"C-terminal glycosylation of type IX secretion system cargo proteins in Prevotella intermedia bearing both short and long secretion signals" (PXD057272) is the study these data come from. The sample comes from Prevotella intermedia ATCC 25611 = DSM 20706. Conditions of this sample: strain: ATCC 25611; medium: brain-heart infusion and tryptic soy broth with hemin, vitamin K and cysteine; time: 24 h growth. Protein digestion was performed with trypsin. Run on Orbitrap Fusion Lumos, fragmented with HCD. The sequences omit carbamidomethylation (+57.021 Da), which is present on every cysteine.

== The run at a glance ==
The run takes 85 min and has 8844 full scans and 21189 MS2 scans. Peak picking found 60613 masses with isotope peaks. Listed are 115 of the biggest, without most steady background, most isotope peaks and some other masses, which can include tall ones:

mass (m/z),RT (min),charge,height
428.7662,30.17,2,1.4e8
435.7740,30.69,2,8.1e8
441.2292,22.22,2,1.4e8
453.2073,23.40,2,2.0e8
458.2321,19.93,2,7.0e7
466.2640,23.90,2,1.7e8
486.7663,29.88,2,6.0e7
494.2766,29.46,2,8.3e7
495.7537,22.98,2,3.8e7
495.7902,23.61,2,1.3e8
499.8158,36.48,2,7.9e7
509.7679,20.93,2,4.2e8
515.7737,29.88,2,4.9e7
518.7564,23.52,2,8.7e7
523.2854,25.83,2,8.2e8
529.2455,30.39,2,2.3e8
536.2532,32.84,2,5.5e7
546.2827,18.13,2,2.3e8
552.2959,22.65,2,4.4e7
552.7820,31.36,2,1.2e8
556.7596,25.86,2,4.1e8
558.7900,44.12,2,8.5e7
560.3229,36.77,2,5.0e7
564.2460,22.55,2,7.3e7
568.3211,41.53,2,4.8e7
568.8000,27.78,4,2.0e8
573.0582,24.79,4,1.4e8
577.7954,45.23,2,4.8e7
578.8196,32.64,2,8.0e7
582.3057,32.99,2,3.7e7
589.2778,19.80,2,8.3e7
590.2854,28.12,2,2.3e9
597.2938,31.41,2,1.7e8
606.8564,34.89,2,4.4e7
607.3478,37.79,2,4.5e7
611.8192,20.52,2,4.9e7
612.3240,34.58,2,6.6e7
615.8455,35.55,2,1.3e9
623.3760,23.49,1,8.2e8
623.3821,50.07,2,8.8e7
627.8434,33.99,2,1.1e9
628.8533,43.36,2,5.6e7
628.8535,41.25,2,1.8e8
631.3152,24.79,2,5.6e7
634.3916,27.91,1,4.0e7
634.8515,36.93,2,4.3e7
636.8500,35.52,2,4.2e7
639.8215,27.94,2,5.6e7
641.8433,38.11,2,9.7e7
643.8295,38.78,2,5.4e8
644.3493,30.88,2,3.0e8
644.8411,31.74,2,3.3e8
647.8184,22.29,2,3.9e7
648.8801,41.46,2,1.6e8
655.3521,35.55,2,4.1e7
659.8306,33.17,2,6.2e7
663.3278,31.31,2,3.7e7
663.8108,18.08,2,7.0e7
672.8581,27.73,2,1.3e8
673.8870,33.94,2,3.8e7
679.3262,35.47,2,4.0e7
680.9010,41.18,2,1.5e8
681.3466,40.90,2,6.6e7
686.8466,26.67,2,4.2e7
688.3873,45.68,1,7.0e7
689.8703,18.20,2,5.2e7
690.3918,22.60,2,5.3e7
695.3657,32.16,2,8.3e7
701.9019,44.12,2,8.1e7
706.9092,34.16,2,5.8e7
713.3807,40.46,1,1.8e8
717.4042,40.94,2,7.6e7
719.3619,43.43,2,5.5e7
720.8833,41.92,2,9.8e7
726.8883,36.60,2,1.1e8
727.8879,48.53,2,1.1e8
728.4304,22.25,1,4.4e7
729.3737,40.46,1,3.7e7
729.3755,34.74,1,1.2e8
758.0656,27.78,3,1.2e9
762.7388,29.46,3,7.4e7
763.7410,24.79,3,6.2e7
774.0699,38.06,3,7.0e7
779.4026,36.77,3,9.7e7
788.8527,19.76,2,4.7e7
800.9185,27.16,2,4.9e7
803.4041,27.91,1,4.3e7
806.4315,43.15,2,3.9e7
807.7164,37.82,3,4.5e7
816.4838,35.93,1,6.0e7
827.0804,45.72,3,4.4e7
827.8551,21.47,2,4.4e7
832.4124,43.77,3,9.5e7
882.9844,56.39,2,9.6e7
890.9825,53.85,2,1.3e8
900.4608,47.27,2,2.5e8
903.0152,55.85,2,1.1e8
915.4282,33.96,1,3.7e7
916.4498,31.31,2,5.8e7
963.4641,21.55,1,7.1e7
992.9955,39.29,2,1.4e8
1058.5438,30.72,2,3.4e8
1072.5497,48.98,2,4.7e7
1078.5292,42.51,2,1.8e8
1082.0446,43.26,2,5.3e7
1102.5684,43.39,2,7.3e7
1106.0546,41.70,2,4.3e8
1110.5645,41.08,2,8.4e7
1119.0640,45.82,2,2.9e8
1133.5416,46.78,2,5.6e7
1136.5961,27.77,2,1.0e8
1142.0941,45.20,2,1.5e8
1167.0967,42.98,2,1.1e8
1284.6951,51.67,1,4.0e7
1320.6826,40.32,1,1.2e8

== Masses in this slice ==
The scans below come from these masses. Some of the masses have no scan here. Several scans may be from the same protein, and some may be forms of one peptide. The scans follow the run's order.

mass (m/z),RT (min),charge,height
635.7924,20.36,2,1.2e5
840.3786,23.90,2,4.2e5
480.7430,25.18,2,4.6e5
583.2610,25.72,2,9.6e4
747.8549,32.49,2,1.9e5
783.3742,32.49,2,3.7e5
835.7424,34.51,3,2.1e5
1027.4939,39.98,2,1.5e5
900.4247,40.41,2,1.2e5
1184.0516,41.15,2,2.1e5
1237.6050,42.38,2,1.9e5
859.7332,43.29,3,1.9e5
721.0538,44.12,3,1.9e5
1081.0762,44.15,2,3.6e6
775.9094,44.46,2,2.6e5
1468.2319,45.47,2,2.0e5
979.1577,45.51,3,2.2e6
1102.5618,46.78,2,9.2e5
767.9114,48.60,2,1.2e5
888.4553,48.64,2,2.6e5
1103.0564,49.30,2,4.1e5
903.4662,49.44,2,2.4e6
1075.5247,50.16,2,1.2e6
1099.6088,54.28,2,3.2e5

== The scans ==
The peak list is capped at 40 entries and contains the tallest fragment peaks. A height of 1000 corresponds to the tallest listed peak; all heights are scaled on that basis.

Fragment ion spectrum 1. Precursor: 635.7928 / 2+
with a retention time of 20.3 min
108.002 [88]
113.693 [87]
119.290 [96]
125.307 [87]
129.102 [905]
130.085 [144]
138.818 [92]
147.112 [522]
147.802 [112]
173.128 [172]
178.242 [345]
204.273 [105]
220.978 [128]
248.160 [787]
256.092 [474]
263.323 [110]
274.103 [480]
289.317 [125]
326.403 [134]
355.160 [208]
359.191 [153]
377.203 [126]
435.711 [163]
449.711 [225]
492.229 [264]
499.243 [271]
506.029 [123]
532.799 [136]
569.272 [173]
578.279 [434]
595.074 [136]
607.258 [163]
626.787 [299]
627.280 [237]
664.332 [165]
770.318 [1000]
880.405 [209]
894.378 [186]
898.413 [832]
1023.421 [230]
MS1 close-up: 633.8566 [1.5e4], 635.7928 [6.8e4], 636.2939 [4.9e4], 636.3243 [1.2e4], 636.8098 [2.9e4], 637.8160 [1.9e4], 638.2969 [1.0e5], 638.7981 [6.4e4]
Potential peptides:
  DGTVKYDDETK (confident, 99%)
Peak labels: 147.11 [y1+], 248.16 [y2+], 377.20 [y3+], 492.23 [y4+], 607.26 [y5+], 770.32 [y6+], 898.41 [y7+], 449.71 [y7++], 499.24 [y8++], 578.28 [y10++], 274.10 [b3+], 664.33 [b6+], 894.38 [b8+], 1023.42 [b9+], 129.10 [y1-H2O+], 130.09 [y1-NH3+], 359.19 [y3-H2O+], 880.41 [y7-H2O+], 569.27 [y10-H2O++], 256.09 [b3-H2O+], 355.16 [b4-H2O+], 626.79 [parent-H2O++], 627.28 [parent-NH3++]

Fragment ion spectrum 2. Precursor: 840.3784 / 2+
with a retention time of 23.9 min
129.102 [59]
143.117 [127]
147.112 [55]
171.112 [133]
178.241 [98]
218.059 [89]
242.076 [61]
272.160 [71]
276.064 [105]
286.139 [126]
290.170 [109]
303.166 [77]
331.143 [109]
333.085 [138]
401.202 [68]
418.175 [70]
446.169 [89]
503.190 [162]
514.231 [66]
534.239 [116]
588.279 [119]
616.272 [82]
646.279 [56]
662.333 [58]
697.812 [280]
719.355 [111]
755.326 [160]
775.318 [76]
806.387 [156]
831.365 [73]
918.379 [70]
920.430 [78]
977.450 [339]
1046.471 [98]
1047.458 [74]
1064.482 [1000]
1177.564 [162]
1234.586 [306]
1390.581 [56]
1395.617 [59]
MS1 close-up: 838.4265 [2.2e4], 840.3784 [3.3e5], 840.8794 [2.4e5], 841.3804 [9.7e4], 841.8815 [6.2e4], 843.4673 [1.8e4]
Potential peptides:
  GLDCGISGNSGKDEE[+14.0157]K (fairly confident, 90%)
Peak labels: 147.11 [y1+], 290.17 [y2+], 534.24 [y4+], 662.33 [y5+], 719.36 [y6+], 806.39 [y7+], 920.43 [y8+], 977.45 [y9+], 1064.48 [y10+], 1177.56 [y11+], 1234.59 [y12+], 697.81 [y13++], 755.33 [y14++], 171.11 [b2+], 286.14 [b3+], 446.17 [b4+], 503.19 [b5+], 616.27 [b6+], 1390.58 [b14+], 129.10 [y1-H2O+], 272.16 [y2-H2O+], 401.20 [y3-H2O+], 1046.47 [y10-H2O+], 1047.46 [y10-NH3+], 143.12 [a2+], 418.18 [a4+], 588.28 [a6+], 831.37 [parent-H2O++], 218.06 [internal CG], 276.06 [internal DC], 331.14 [internal CGI], 333.09 [internal DCG]

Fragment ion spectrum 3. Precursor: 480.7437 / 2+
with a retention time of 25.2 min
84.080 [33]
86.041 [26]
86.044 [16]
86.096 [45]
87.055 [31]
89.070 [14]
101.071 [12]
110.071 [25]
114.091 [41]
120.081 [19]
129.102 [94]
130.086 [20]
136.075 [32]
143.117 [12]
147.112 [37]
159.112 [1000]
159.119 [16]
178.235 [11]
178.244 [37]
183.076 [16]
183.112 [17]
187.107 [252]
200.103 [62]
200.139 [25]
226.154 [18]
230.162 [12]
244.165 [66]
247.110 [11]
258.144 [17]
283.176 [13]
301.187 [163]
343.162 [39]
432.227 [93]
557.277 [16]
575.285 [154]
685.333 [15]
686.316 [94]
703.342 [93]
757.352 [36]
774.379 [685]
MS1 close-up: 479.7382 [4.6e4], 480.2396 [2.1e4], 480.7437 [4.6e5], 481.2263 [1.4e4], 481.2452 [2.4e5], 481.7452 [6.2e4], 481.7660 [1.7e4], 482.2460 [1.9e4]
Potential peptides:
  SVAQE[+14.0157]MGPK (fairly confident, 90%)
Peak labels: 147.11 [y1+], 244.17 [y2+], 301.19 [y3+], 432.23 [y4+], 575.29 [y5+], 703.34 [y6+], 774.38 [y7+], 187.11 [b2+], 258.14 [b3+], 129.10 [y1-H2O+], 130.09 [y1-NH3+], 226.15 [y2-H2O+], 283.18 [y3-H2O+], 557.28 [y5-H2O+], 685.33 [y6-H2O+], 686.32 [y6-NH3+], 757.35 [y7-NH3+], 159.11 [a2+], 200.10 [internal AQ], 343.16 [internal AQE[+14.0157]], 84.08 [imm(K-NH3)], 101.07 [imm(Q)]

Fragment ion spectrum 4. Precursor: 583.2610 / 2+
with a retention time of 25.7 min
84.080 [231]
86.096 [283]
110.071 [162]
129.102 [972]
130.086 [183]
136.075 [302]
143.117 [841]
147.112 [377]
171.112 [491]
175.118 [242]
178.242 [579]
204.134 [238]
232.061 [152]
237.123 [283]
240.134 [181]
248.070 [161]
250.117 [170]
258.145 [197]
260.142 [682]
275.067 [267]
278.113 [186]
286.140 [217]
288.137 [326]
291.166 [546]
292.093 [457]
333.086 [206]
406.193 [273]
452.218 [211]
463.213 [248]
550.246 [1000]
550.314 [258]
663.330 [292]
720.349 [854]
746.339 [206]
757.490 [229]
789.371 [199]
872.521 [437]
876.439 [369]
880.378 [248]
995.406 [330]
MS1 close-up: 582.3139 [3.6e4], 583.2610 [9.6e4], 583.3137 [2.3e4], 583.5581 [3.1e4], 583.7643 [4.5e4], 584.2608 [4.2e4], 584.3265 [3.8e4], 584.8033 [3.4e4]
Against scan 2, this peptide measures about 514.23 Da lighter. The peaks in common include scan 2's b2+, b3+ and y1+. Moved by the same mass: that scan's y8+ to 406.19 (y4+ here), y9+ to 463.21 (y5+ here), y10+ to 550.25 (y6+ here), y11+ to 663.33 (y7+ here), y12+ to 720.35 (y8+ here).
Potential peptides:
  GLDCGISGN[+0.9840]SGK (confident, 99%)
Peak labels: 147.11 [y1+], 204.13 [y2+], 291.17 [y3+], 406.19 [y4+], 463.21 [y5+], 550.25 [y6+], 663.33 [y7+], 720.35 [y8+], 880.38 [y9+], 995.41 [y10+], 171.11 [b2+], 286.14 [b3+], 129.10 [y1-H2O+], 130.09 [y1-NH3+], 143.12 [a2+], 258.15 [a3+], 333.09 [internal DCG], 84.08 [imm(K-NH3)], 86.10 [imm(L/I)]

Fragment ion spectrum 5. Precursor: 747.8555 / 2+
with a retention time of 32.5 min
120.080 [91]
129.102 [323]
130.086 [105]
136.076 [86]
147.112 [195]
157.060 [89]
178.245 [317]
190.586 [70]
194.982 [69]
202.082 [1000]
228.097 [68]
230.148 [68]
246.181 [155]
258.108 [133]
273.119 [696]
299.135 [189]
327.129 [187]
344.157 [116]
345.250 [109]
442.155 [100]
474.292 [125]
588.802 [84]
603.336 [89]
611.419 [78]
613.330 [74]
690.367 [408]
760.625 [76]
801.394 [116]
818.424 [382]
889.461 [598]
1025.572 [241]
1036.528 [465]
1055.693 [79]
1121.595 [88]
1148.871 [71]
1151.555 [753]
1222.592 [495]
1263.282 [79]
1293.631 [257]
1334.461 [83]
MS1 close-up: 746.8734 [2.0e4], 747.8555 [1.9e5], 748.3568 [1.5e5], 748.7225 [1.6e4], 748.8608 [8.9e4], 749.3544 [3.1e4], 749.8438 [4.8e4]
Potential peptides:
  SNAADFAQSEEVVK (confident, 99%)
Peak labels: 147.11 [y1+], 246.18 [y2+], 345.25 [y3+], 474.29 [y4+], 603.34 [y5+], 690.37 [y6+], 818.42 [y7+], 889.46 [y8+], 1036.53 [y9+], 1151.56 [y10+], 1222.59 [y11+], 1293.63 [y12+], 202.08 [b2+], 273.12 [b3+], 344.16 [b4+], 129.10 [y1-H2O+], 130.09 [y1-NH3+], 801.39 [y7-NH3+], 327.13 [b4-NH3+], 442.16 [b5-NH3+], 258.11 [internal AAD], 120.08 [imm(F)]

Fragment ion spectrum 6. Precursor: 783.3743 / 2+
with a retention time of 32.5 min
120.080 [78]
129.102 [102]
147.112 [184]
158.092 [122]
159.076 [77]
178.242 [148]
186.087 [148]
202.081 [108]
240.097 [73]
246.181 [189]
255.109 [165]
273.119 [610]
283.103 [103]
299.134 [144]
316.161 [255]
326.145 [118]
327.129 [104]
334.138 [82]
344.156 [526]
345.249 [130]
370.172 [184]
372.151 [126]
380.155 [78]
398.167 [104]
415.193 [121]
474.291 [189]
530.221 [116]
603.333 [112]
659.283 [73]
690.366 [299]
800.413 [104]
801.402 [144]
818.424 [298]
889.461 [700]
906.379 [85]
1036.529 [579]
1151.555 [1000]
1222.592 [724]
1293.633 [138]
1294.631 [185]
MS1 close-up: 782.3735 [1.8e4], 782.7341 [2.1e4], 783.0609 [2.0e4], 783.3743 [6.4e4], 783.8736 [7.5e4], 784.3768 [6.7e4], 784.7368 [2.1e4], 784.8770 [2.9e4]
Compared with scan 5, this peptide measures about 71.04 Da heavier. The two peak together, so the shorter may have broken off the longer in the ion source. The peaks in common include that scan's y5+, y6+, y7+, y8+, y9+, y10+, y11+ and y12+. Shifted by that mass: scan 5's b2+ to 273.12 (b3+ here), b3+ to 344.16 (b4+ here), b4+ to 415.19 (b5+ here).
Potential peptides:
  ASNAADFAQSEEVVK (confident, 99%)
Peak labels: 147.11 [y1+], 246.18 [y2+], 345.25 [y3+], 474.29 [y4+], 603.33 [y5+], 690.37 [y6+], 818.42 [y7+], 889.46 [y8+], 1036.53 [y9+], 1151.56 [y10+], 1222.59 [y11+], 1293.63 [y12+], 159.08 [b2+], 273.12 [b3+], 344.16 [b4+], 415.19 [b5+], 530.22 [b6+], 129.10 [y1-H2O+], 800.41 [y7-H2O+], 801.40 [y7-NH3+], 255.11 [b3-H2O+], 326.15 [b4-H2O+], 327.13 [b4-NH3+], 398.17 [b5-NH3+], 659.28 [b7-H2O+], 316.16 [a4+], 158.09 [internal NA-CO], 186.09 [internal NA], 202.08 [internal SN], 334.14 [internal ADF], 372.15 [internal NAAD], 120.08 [imm(F)], 1294.63 [y12+ iso1]

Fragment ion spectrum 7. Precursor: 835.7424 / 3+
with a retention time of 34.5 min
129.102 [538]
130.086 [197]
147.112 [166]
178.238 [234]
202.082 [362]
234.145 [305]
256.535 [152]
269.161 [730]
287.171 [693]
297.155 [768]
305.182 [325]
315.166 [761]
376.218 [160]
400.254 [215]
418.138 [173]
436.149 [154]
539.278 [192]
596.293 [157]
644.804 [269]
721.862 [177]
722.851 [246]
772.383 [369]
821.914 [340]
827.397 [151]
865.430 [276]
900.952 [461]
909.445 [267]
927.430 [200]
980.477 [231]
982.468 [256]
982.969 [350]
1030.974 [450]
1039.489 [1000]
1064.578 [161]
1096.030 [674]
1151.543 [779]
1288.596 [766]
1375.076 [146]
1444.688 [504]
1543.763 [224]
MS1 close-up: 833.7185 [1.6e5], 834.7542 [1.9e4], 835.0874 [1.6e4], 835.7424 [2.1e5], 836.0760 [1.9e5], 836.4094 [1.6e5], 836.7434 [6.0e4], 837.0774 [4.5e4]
Potential peptides:
  GGSIINM[+31.9898]ASVVGVHGNAGQANYAASK (fairly confident, 90%)
Peak labels: 147.11 [y1+], 234.15 [y2+], 305.18 [y3+], 376.22 [y4+], 539.28 [y5+], 909.45 [y9+], 980.48 [y10+], 1151.54 [y12+], 1288.60 [y13+], 644.80 [y13++], 1444.69 [y15+], 722.85 [y15++], 1543.76 [y16+], 772.38 [y16++], 821.91 [y17++], 865.43 [y18++], 900.95 [y19++], 982.47 [y20++], 1039.49 [y21++], 1096.03 [y22++], 202.08 [b3+], 315.17 [b4+], 827.40 [b18++], 129.10 [y1-H2O+], 130.09 [y1-NH3+], 287.17 [y3-H2O+], 1030.97 [y21-NH3++], 297.16 [b4-H2O+], 436.15 [internal NM[+31.9898]AS], 982.97 [y20++ iso1]

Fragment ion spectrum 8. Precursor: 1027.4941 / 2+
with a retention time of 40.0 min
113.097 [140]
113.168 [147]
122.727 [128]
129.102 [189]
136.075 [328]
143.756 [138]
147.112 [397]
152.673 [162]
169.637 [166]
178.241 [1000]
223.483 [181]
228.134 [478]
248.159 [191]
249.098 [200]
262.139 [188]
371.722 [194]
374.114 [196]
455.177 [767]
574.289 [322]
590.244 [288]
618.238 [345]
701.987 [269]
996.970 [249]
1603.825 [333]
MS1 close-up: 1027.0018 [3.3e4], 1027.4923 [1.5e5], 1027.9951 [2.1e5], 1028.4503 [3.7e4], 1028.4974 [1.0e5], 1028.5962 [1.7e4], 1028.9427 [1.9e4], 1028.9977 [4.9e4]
Potential peptides: unknown

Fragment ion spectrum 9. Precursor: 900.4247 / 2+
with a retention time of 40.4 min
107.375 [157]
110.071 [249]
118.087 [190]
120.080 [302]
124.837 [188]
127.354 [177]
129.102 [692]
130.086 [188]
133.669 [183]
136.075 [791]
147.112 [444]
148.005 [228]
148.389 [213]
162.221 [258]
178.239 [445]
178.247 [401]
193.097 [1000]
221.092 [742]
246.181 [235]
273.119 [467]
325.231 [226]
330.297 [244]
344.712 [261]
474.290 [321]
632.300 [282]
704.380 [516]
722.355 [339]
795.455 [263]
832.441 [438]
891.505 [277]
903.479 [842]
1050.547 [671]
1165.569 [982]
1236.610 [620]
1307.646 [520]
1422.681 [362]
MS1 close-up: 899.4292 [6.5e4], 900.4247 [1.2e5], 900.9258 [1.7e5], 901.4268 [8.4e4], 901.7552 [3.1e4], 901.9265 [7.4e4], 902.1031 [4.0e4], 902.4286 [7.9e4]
Against scan 6, this peptide measures about 234.10 Da heavier. The peaks in common include scan 6's y1+, y2+ and y4+.
Potential peptides:
  GYASNAADFAQSE[+14.0157]EVVK (leaning, 80%)
  GYASNAADFAQSEE[+14.0157]VVK (doubtful, 5%)
Peak labels, taking the likeliest candidate: 147.11 [y1+], 246.18 [y2+], 474.29 [y4+], 704.38 [y6+], 832.44 [y7+], 903.48 [y8+], 1050.55 [y9+], 1165.57 [y10+], 1236.61 [y11+], 1307.65 [y12+], 221.09 [b2+], 129.10 [y1-H2O+], 130.09 [y1-NH3+], 193.10 [a2+], 273.12 [internal ASN], 120.08 [imm(F)], 136.08 [imm(Y)]

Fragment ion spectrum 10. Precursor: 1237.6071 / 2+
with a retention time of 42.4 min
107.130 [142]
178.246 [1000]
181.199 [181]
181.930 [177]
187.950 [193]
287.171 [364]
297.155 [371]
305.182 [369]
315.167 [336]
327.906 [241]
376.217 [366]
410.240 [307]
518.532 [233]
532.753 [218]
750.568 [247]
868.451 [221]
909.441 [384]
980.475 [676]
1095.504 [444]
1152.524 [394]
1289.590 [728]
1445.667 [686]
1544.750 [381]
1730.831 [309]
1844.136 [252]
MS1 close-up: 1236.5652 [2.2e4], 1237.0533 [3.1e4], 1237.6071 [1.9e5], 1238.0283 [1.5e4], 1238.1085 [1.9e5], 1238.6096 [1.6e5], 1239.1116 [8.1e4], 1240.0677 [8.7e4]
Relative to scan 7, this peptide measures about 31.01 Da lighter. Shared peaks include scan 7's b4+, y3+, y4+, y9+ and y10+.
Potential peptides:
  GGSIINMASVVGVHGN[+0.9840]AGQANYAASK (fairly confident, 90%)
Peak labels: 305.18 [y3+], 376.22 [y4+], 909.44 [y9+], 980.48 [y10+], 1095.50 [y11+], 1152.52 [y12+], 1289.59 [y13+], 1445.67 [y15+], 1544.75 [y16+], 1730.83 [y18+], 315.17 [b4+], 287.17 [y3-H2O+], 297.16 [b4-H2O+], 410.24 [b5-H2O+]

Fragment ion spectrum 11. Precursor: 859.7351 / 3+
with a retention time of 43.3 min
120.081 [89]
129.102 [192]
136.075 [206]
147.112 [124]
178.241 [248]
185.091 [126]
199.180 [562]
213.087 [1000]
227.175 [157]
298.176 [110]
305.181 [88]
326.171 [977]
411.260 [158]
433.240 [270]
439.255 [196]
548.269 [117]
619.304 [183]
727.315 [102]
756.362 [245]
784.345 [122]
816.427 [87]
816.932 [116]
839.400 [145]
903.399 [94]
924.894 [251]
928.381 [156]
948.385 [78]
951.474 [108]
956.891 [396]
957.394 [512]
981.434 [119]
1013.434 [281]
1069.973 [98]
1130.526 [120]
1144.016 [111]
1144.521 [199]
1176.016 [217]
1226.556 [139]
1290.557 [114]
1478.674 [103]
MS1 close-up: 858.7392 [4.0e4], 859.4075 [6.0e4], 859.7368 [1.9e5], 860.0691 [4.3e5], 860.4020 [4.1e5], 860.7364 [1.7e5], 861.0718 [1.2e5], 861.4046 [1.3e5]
Potential peptides:
  IIPDILGGSEEYCNIM[+15.9949]HADGAGTK (confident, 99%)
Peak labels: 147.11 [y1+], 305.18 [y3+], 433.24 [y5+], 548.27 [y6+], 619.30 [y7+], 756.36 [y8+], 903.40 [y9+], 1130.53 [y11+], 1290.56 [y12+], 727.32 [y13++], 928.38 [y17++], 956.89 [y18++], 1013.43 [y19++], 1069.97 [y20++], 1176.02 [y22++], 784.35 [y22+++], 227.18 [b2+], 439.26 [b4+], 129.10 [y1-H2O+], 839.40 [y9-CH4SO+], 1226.56 [y12-CH4SO+], 924.89 [y18-CH4SO++], 948.39 [y18-NH3++], 981.43 [y19-CH4SO++], 1144.02 [y22-CH4SO++], 199.18 [a2+], 411.26 [a4+], 185.09 [internal PD-CO], 213.09 [internal PD], 326.17 [internal IPD], 136.08 [imm(Y)], 957.39 [y18++ iso1], 1144.52 [y22-CH4SO++ iso1]

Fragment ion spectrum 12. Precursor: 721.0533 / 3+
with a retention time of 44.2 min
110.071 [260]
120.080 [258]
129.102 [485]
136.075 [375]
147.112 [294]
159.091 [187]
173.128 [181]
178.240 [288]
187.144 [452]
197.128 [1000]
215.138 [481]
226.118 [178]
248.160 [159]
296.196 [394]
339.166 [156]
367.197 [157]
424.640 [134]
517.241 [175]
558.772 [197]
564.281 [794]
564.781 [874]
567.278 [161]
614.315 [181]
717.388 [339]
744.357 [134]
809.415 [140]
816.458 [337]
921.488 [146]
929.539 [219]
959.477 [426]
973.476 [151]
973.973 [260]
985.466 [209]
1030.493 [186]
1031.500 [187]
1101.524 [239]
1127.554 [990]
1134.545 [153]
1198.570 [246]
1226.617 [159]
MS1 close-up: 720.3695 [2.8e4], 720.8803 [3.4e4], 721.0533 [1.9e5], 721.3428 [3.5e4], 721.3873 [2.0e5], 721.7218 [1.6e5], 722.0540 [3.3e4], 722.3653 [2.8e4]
Potential peptides:
  QVKEEFGSIDVLVNNAGITK (fairly confident, 90%)
Peak labels: 147.11 [y1+], 248.16 [y2+], 717.39 [y7+], 816.46 [y8+], 929.54 [y9+], 614.32 [b5+], 567.28 [b10++], 129.10 [y1-H2O+], 744.36 [b6-NH3+], 120.08 [imm(F)]

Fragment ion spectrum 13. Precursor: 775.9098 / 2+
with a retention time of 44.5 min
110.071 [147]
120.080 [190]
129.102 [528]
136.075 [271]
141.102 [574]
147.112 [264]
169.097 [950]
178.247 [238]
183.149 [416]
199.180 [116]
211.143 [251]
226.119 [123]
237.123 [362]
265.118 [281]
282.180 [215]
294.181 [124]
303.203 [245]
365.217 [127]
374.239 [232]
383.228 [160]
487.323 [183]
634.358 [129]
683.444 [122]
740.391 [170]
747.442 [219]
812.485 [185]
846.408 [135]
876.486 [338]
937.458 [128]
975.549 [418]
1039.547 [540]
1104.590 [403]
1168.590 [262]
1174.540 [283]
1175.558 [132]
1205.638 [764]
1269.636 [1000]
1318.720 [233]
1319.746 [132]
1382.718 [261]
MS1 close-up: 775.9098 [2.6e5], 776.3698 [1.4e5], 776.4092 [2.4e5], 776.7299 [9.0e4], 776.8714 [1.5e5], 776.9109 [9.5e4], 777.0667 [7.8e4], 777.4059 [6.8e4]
Potential peptides:
  APITEYELM[+15.9949]IAGVK (confident, 99%)
Peak labels: 147.11 [y1+], 303.20 [y3+], 374.24 [y4+], 487.32 [y5+], 634.36 [y6+], 747.44 [y7+], 876.49 [y8+], 1039.55 [y9+], 1168.59 [y10+], 1269.64 [y11+], 1382.72 [y12+], 740.39 [y13++], 169.10 [b2+], 282.18 [b3+], 383.23 [b4+], 129.10 [y1-H2O+], 683.44 [y7-CH4SO+], 812.49 [y8-CH4SO+], 975.55 [y9-CH4SO+], 1104.59 [y10-CH4SO+], 1205.64 [y11-CH4SO+], 1318.72 [y12-CH4SO+], 365.22 [b4-H2O+], 141.10 [a2+], 183.15 [internal PI-CO], 211.14 [internal PI], 136.08 [imm(Y)]

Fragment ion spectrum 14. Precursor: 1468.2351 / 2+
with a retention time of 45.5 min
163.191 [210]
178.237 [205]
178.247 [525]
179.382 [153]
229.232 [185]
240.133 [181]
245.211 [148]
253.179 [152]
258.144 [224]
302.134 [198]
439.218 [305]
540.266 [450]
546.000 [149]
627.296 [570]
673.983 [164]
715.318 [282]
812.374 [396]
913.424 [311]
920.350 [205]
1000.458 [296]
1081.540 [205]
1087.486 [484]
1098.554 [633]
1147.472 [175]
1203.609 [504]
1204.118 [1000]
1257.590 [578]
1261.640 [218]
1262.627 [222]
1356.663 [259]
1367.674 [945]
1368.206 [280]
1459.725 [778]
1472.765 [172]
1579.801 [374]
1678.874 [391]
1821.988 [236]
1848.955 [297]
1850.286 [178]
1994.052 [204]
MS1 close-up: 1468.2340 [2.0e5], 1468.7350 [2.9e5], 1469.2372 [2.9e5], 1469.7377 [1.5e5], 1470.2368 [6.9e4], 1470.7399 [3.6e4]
Potential peptides:
  SDVIDNANIRPGDVIVGLSSTGQSTYEK (confident, 99%)
Peak labels: 439.22 [y3+], 540.27 [y4+], 627.30 [y5+], 812.37 [y7+], 913.42 [y8+], 1000.46 [y9+], 1087.49 [y10+], 1257.59 [y12+], 1356.66 [y13+], 1203.61 [y23++], 302.13 [b3+], 715.32 [b7+], 1098.55 [b10+], 1579.80 [b15+], 1678.87 [b16+], 1848.96 [b18+], 258.14 [y2-H2O+], 1459.73 [parent-NH3++], 1204.12 [y23++ iso1]

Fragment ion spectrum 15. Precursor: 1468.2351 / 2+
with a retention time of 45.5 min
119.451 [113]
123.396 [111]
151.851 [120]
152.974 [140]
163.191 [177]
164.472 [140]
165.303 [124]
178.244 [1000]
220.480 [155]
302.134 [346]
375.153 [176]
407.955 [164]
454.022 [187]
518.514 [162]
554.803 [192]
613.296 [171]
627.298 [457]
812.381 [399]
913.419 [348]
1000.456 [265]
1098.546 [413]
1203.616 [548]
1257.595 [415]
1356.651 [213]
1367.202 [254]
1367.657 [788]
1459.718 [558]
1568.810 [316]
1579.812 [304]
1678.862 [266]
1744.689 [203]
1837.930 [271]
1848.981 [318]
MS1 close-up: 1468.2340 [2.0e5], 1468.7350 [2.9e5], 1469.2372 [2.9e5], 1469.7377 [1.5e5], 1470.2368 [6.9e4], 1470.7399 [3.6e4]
Same precursor as scan 14 and at about the same time. The peaks in common include that scan's b18+, y5+, y7+, y8+, y9+, y12+, y13+ and y23++.
Potential peptides:
  SDVIDNANIRPGDVIVGLSSTGQSTYEK (fairly confident, 90%)
Peak labels: 627.30 [y5+], 812.38 [y7+], 913.42 [y8+], 1000.46 [y9+], 1257.60 [y12+], 1356.65 [y13+], 1568.81 [y15+], 1837.93 [y18+], 1203.62 [y23++], 1367.20 [y26++], 302.13 [b3+], 1098.55 [b10+], 1367.66 [b13+], 1579.81 [b15+], 1678.86 [b16+], 1848.98 [b18+], 1459.72 [parent-NH3++]

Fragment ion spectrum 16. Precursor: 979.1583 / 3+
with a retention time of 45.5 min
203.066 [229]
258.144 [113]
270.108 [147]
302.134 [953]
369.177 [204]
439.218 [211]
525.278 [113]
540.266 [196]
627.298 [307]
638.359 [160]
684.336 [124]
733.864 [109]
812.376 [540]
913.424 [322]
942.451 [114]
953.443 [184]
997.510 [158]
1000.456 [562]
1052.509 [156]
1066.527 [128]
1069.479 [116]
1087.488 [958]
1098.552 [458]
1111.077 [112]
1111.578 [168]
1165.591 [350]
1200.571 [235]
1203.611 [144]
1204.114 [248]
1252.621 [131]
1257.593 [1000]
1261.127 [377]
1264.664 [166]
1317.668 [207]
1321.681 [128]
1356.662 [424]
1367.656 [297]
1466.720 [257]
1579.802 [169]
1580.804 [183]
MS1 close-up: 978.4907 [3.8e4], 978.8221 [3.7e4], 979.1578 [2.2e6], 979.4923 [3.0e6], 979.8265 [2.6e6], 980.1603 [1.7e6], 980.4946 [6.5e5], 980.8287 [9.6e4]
Same neutral mass as scan 14, in a different charge state and at about the same time. Shared peaks include that scan's y5+, y7+, y8+, y9+, y10+, y12+, y13+ and y23++.
Potential peptides:
  SDVIDNANIRPGDVIVGLSSTGQSTYEK (confident, 99%)
Peak labels: 439.22 [y3+], 540.27 [y4+], 627.30 [y5+], 812.38 [y7+], 913.42 [y8+], 1000.46 [y9+], 1087.49 [y10+], 1200.57 [y11+], 1257.59 [y12+], 1356.66 [y13+], 997.51 [y19++], 1111.08 [y21++], 1203.61 [y23++], 1261.13 [y24++], 1317.67 [y25++], 203.07 [b2+], 302.13 [b3+], 942.45 [b9+], 1098.55 [b10+], 1252.62 [b12+], 1367.66 [b13+], 684.34 [b13++], 1466.72 [b14+], 733.86 [b14++], 1579.80 [b15+], 258.14 [y2-H2O+], 369.18 [y6-H2O++], 1069.48 [y10-H2O+], 270.11 [internal PGD], 1111.58 [y21++ iso1], 1204.11 [y23++ iso1], 1580.80 [b15+ iso1]

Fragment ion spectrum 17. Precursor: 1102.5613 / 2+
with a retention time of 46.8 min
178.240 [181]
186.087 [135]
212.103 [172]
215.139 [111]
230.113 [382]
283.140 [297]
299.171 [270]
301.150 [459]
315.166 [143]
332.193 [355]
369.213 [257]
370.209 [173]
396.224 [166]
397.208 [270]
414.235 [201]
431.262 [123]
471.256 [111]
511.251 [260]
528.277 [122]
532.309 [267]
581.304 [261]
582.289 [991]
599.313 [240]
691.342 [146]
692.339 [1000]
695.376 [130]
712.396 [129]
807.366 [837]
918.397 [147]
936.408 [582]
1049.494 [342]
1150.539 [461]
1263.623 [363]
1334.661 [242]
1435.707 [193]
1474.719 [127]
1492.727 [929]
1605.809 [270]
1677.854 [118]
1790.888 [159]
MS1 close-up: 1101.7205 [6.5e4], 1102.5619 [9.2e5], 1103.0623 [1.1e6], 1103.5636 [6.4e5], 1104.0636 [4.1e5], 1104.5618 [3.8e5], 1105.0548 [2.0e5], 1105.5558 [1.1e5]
Potential peptides:
  QTAINAIGTALTIEDCTVNAK (confident, 99%)
Peak labels: 332.19 [y3+], 431.26 [y4+], 532.31 [y5+], 692.34 [y6+], 807.37 [y7+], 936.41 [y8+], 1049.49 [y9+], 1150.54 [y10+], 1263.62 [y11+], 1334.66 [y12+], 1435.71 [y13+], 1492.73 [y14+], 1605.81 [y15+], 1790.89 [y17+], 230.11 [b2+], 301.15 [b3+], 414.24 [b4+], 528.28 [b5+], 599.31 [b6+], 712.40 [b7+], 315.17 [y3-NH3+], 918.40 [y8-H2O+], 1474.72 [y14-H2O+], 212.10 [b2-H2O+], 283.14 [b3-H2O+], 396.22 [b4-H2O+], 397.21 [b4-NH3+], 511.25 [b5-NH3+], 581.30 [b6-H2O+], 582.29 [b6-NH3+], 695.38 [b7-NH3+], 186.09 [internal NA], 215.14 [internal LT], 299.17 [internal AIN], 370.21 [internal AINA]

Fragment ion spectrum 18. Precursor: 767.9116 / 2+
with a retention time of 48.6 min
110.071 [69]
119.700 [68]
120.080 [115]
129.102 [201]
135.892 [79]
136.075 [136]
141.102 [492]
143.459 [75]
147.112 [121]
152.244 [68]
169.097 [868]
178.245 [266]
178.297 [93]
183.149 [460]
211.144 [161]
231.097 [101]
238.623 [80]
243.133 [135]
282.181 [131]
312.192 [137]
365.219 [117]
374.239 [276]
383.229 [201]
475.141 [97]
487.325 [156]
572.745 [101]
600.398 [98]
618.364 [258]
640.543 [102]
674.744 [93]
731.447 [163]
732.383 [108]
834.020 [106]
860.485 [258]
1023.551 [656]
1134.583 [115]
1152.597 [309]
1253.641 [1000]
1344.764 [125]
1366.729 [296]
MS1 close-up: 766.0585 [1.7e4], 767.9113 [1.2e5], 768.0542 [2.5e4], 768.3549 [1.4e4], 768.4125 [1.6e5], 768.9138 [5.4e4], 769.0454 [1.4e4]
Against scan 13, this peptide measures about 16.00 Da lighter. The peaks in common include that scan's b2+, b3+, b4+, y1+, y4+ and y5+. Shifted by that mass: that scan's y6+ to 618.36, y7+ to 731.45, y8+ to 860.49, y9+ to 1023.55, y10+ to 1152.60.
Potential peptides:
  APITEYELMIAGVK (confident, 99%)
Peak labels: 147.11 [y1+], 374.24 [y4+], 487.33 [y5+], 618.36 [y6+], 731.45 [y7+], 860.49 [y8+], 1023.55 [y9+], 1152.60 [y10+], 1253.64 [y11+], 1366.73 [y12+], 169.10 [b2+], 282.18 [b3+], 383.23 [b4+], 129.10 [y1-H2O+], 1134.58 [y10-H2O+], 365.22 [b4-H2O+], 141.10 [a2+], 183.15 [internal PI-CO], 211.14 [internal PI], 231.10 [internal TE], 243.13 [internal EL], 312.19 [internal PIT], 136.08 [imm(Y)]

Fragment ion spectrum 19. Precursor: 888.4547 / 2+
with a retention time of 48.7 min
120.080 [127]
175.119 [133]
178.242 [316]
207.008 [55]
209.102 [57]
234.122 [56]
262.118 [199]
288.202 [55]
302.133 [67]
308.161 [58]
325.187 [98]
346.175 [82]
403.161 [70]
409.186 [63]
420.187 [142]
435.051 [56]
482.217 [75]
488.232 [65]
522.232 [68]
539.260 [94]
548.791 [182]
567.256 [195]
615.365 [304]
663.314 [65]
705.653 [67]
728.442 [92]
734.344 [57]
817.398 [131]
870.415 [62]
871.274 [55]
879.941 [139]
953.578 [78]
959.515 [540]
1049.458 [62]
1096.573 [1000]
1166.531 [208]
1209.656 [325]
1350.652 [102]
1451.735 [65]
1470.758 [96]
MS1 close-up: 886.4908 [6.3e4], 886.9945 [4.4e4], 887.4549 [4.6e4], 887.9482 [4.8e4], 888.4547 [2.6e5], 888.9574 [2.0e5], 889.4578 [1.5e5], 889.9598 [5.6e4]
Potential peptides:
  SAFNFIHACIPVMLR (confident, 99%)
Peak labels: 175.12 [y1+], 288.20 [y2+], 615.37 [y5+], 728.44 [y6+], 959.52 [y8+], 1096.57 [y9+], 548.79 [y9++], 1209.66 [y10+], 1470.76 [y12+], 420.19 [b4+], 567.26 [b5+], 817.40 [b7+], 403.16 [b4-NH3+], 663.31 [b6-NH3+], 539.26 [a5+], 879.94 [parent-NH3++], 209.10 [internal HA], 234.12 [internal FN-CO], 262.12 [internal FN], 409.19 [internal FNF], 482.22 [internal IHAC], 120.08 [imm(F)]

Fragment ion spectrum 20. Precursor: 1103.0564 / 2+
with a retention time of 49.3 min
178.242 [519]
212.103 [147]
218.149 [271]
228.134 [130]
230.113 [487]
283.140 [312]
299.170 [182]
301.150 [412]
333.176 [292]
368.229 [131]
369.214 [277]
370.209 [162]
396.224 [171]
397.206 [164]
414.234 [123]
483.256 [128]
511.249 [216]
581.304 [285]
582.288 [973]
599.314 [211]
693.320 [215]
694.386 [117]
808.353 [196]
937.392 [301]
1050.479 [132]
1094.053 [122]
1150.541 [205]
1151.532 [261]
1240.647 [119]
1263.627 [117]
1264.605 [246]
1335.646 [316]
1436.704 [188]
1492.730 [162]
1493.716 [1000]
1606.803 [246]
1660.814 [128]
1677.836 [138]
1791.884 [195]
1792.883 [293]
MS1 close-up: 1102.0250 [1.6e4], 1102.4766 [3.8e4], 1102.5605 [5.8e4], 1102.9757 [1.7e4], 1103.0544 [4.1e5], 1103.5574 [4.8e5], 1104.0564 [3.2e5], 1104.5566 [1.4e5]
Relative to scan 17, the neutral mass is about 0.99 Da heavier. Recurring here: that scan's b2+, b3+, b4+ and b6+. Moved by the same mass: that scan's y3+ to 333.18, y6+ to 693.32, y7+ to 808.35, y8+ to 937.39, y9+ to 1050.48.
Potential peptides:
  QTAINAIGTALTIEDCTVN[+0.9840]AK (confident, 99%)
Peak labels: 218.15 [y2+], 333.18 [y3+], 693.32 [y6+], 808.35 [y7+], 937.39 [y8+], 1050.48 [y9+], 1151.53 [y10+], 1264.61 [y11+], 1335.65 [y12+], 1436.70 [y13+], 1493.72 [y14+], 1606.80 [y15+], 1677.84 [y16+], 1791.88 [y17+], 230.11 [b2+], 301.15 [b3+], 414.23 [b4+], 599.31 [b6+], 1660.81 [y16-NH3+], 212.10 [b2-H2O+], 283.14 [b3-H2O+], 396.22 [b4-H2O+], 397.21 [b4-NH3+], 511.25 [b5-NH3+], 581.30 [b6-H2O+], 582.29 [b6-NH3+], 694.39 [b7-H2O+], 1094.05 [parent-H2O++], 228.13 [internal IN], 299.17 [internal AIN], 370.21 [internal AINA], 1792.88 [y17+ iso1]

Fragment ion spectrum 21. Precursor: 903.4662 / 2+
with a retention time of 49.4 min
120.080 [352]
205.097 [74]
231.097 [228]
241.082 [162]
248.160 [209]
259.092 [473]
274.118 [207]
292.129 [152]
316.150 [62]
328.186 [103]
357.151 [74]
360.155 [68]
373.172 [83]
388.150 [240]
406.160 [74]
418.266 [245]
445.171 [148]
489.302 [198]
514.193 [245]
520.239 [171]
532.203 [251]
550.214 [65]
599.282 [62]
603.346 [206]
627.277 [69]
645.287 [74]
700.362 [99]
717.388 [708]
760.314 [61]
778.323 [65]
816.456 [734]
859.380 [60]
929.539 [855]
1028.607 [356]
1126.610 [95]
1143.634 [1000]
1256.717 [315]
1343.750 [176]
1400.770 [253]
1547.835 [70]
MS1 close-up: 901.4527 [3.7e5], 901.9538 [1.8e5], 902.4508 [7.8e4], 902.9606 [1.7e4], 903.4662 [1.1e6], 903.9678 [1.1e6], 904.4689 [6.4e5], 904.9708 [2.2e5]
Against scan 12, this peptide measures about 355.22 Da lighter. Recurring here: that scan's y2+, y7+, y8+ and y9+. Moved by the same mass: scan 12's b5+ to 259.09 (b2+ here).
Potential peptides:
  EEFGSIDVLVNNAGITK (confident, 99%)
Peak labels: 248.16 [y2+], 418.27 [y4+], 489.30 [y5+], 603.35 [y6+], 717.39 [y7+], 816.46 [y8+], 929.54 [y9+], 1028.61 [y10+], 1143.63 [y11+], 1256.72 [y12+], 1343.75 [y13+], 1400.77 [y14+], 1547.84 [y15+], 259.09 [b2+], 406.16 [b3+], 550.21 [b5+], 778.32 [b7+], 700.36 [y7-NH3+], 1126.61 [y11-NH3+], 241.08 [b2-H2O+], 388.15 [b3-H2O+], 445.17 [b4-H2O+], 532.20 [b5-H2O+], 645.29 [b6-H2O+], 760.31 [b7-H2O+], 859.38 [b8-H2O+], 231.10 [a2+], 205.10 [internal FG], 274.12 [internal FGS-H2O], 292.13 [internal FGS], 316.15 [internal SID], 328.19 [internal IDV], 357.15 [internal NNAG], 373.17 [internal GSID], 120.08 [imm(F)]

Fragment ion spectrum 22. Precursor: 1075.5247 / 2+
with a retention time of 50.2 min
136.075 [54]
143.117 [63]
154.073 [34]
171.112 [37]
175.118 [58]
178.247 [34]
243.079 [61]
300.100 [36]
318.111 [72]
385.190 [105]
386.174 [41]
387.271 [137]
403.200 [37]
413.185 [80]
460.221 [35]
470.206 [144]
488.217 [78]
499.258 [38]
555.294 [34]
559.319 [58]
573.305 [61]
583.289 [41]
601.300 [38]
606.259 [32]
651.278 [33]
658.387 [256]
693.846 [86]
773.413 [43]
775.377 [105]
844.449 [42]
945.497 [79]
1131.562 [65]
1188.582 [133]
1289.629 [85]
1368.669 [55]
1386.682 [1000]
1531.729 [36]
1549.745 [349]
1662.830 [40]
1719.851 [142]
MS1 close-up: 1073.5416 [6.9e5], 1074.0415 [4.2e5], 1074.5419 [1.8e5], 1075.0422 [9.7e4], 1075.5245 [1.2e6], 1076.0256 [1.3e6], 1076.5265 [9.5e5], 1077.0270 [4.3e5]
Potential peptides:
  EMGIGIYPTGGETADVGDLVR (confident, 99%)
Peak labels: 175.12 [y1+], 387.27 [y3+], 559.32 [y5+], 658.39 [y6+], 773.41 [y7+], 844.45 [y8+], 945.50 [y9+], 1131.56 [y11+], 1188.58 [y12+], 1289.63 [y13+], 1386.68 [y14+], 693.85 [y14++], 1549.75 [y15+], 775.38 [y15++], 1662.83 [y16+], 1719.85 [y17+], 318.11 [b3+], 488.22 [b5+], 601.30 [b6+], 1368.67 [y14-H2O+], 1531.73 [y15-H2O+], 243.08 [b2-H2O+], 300.10 [b3-H2O+], 413.19 [b4-H2O+], 470.21 [b5-H2O+], 583.29 [b6-H2O+], 460.22 [a5+], 573.31 [a6+], 143.12 [internal GI-CO], 171.11 [internal GI], 136.08 [imm(Y)]

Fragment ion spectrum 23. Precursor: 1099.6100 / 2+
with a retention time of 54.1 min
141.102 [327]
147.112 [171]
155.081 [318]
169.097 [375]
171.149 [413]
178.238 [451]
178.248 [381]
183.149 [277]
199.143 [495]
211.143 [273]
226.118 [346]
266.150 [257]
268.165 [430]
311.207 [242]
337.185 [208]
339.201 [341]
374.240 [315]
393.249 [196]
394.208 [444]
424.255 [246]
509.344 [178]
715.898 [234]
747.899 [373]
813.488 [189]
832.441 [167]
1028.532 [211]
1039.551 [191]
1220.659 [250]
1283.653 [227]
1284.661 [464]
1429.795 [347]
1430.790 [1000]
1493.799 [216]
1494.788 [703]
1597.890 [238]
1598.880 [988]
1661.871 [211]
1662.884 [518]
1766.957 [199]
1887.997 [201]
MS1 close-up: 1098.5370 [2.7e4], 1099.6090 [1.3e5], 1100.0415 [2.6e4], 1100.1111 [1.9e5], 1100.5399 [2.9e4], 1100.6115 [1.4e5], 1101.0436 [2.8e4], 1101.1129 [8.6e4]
Potential peptides:
  VVIGPAPAPITE[+14.0157]YELM[+15.9949]IAGVK (tentative, 40%)
Peak labels: 147.11 [y1+], 374.24 [y4+], 1039.55 [y9+], 1283.65 [y11+], 1493.80 [y13+], 1661.87 [y15+], 199.14 [b2+], 1429.80 [y13-CH4SO+], 1597.89 [y15-CH4SO+], 171.15 [a2+]

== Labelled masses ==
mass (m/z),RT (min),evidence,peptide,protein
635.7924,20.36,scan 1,DGTVKYDDETK,Peptidase (A0A2D3LAJ7)
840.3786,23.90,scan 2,GLDCGISGNSGKDEE[+14.0157]K,Peptidase (A0A2D3LAJ7)
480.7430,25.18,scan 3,SVAQE[+14.0157]MGPK,fabG
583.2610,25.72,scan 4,GLDCGISGN[+0.9840]SGK,Peptidase (A0A2D3LAJ7)
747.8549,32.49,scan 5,SNAADFAQSEEVVK,fabG
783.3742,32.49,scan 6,ASNAADFAQSEEVVK,fabG
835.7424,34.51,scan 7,GGSIINM[+31.9898]ASVVGVHGNAGQANYAASK,fabG
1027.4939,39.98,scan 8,no label,-
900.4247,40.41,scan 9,GYASNAADFAQSE[+14.0157]EVVK (site uncertain),fabG
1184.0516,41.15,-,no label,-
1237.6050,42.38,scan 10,GGSIINMASVVGVHGN[+0.9840]AGQANYAASK,fabG
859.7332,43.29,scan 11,IIPDILGGSEEYCNIM[+15.9949]HADGAGTK,Phosphoribosylformylglycinamidine cyclo-ligase (A0A2D3LKE0)
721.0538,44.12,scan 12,QVKEEFGSIDVLVNNAGITK,fabG
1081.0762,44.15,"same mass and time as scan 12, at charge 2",QVKEEFGSIDVLVNNAGITK,fabG
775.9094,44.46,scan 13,APITEYELM[+15.9949]IAGVK,Peptidase (A0A2D3LAJ7)
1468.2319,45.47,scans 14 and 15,SDVIDNANIRPGDVIVGLSSTGQSTYEK,Phosphoribosylformylglycinamidine cyclo-ligase (A0A2D3LKE0)
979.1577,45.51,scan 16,SDVIDNANIRPGDVIVGLSSTGQSTYEK,Phosphoribosylformylglycinamidine cyclo-ligase (A0A2D3LKE0)
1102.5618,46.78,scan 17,QTAINAIGTALTIEDCTVNAK,Peptidase (A0A2D3LAJ7)
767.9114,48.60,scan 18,APITEYELMIAGVK,Peptidase (A0A2D3LAJ7)
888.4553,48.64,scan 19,SAFNFIHACIPVMLR,fabG
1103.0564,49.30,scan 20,QTAINAIGTALTIEDCTVN[+0.9840]AK,Peptidase (A0A2D3LAJ7)
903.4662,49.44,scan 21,EEFGSIDVLVNNAGITK,fabG
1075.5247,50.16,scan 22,EMGIGIYPTGGETADVGDLVR,Phosphoribosylformylglycinamidine cyclo-ligase (A0A2D3LKE0)
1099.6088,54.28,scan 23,VVIGPAPAPITE[+14.0157]YELM[+15.9949]IAGVK (only a guess),"Peptidase (A0A2D3LAJ7), if the peptide is right"

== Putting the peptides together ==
- Scans 1, 2, 4, 13, 17, 18 and 20: 5 peptides of Peptidase (CTM62_12865, A0A2D3LAJ7). These scans cover residues 429-442, 458-468 and 530-566 of its 676 residues. Scan 23 may belong here too.
- Scans 3, 5, 6, 7, 9, 10, 12, 19 and 21: 8 peptides of 3-oxoacyl-[acyl-carrier-protein] reductase (fabG, A0A0H5BA35). These scans cover residues 60-96, 118-132, 135-160 and 169-177 of its 248 residues.
- Scans 11, 14, 15, 16 and 22: 3 peptides of Phosphoribosylformylglycinamidine cyclo-ligase (CTM46_06000, A0A2D3LKE0). These scans cover residues 36-59, 134-154 and 169-196 of its 387 residues.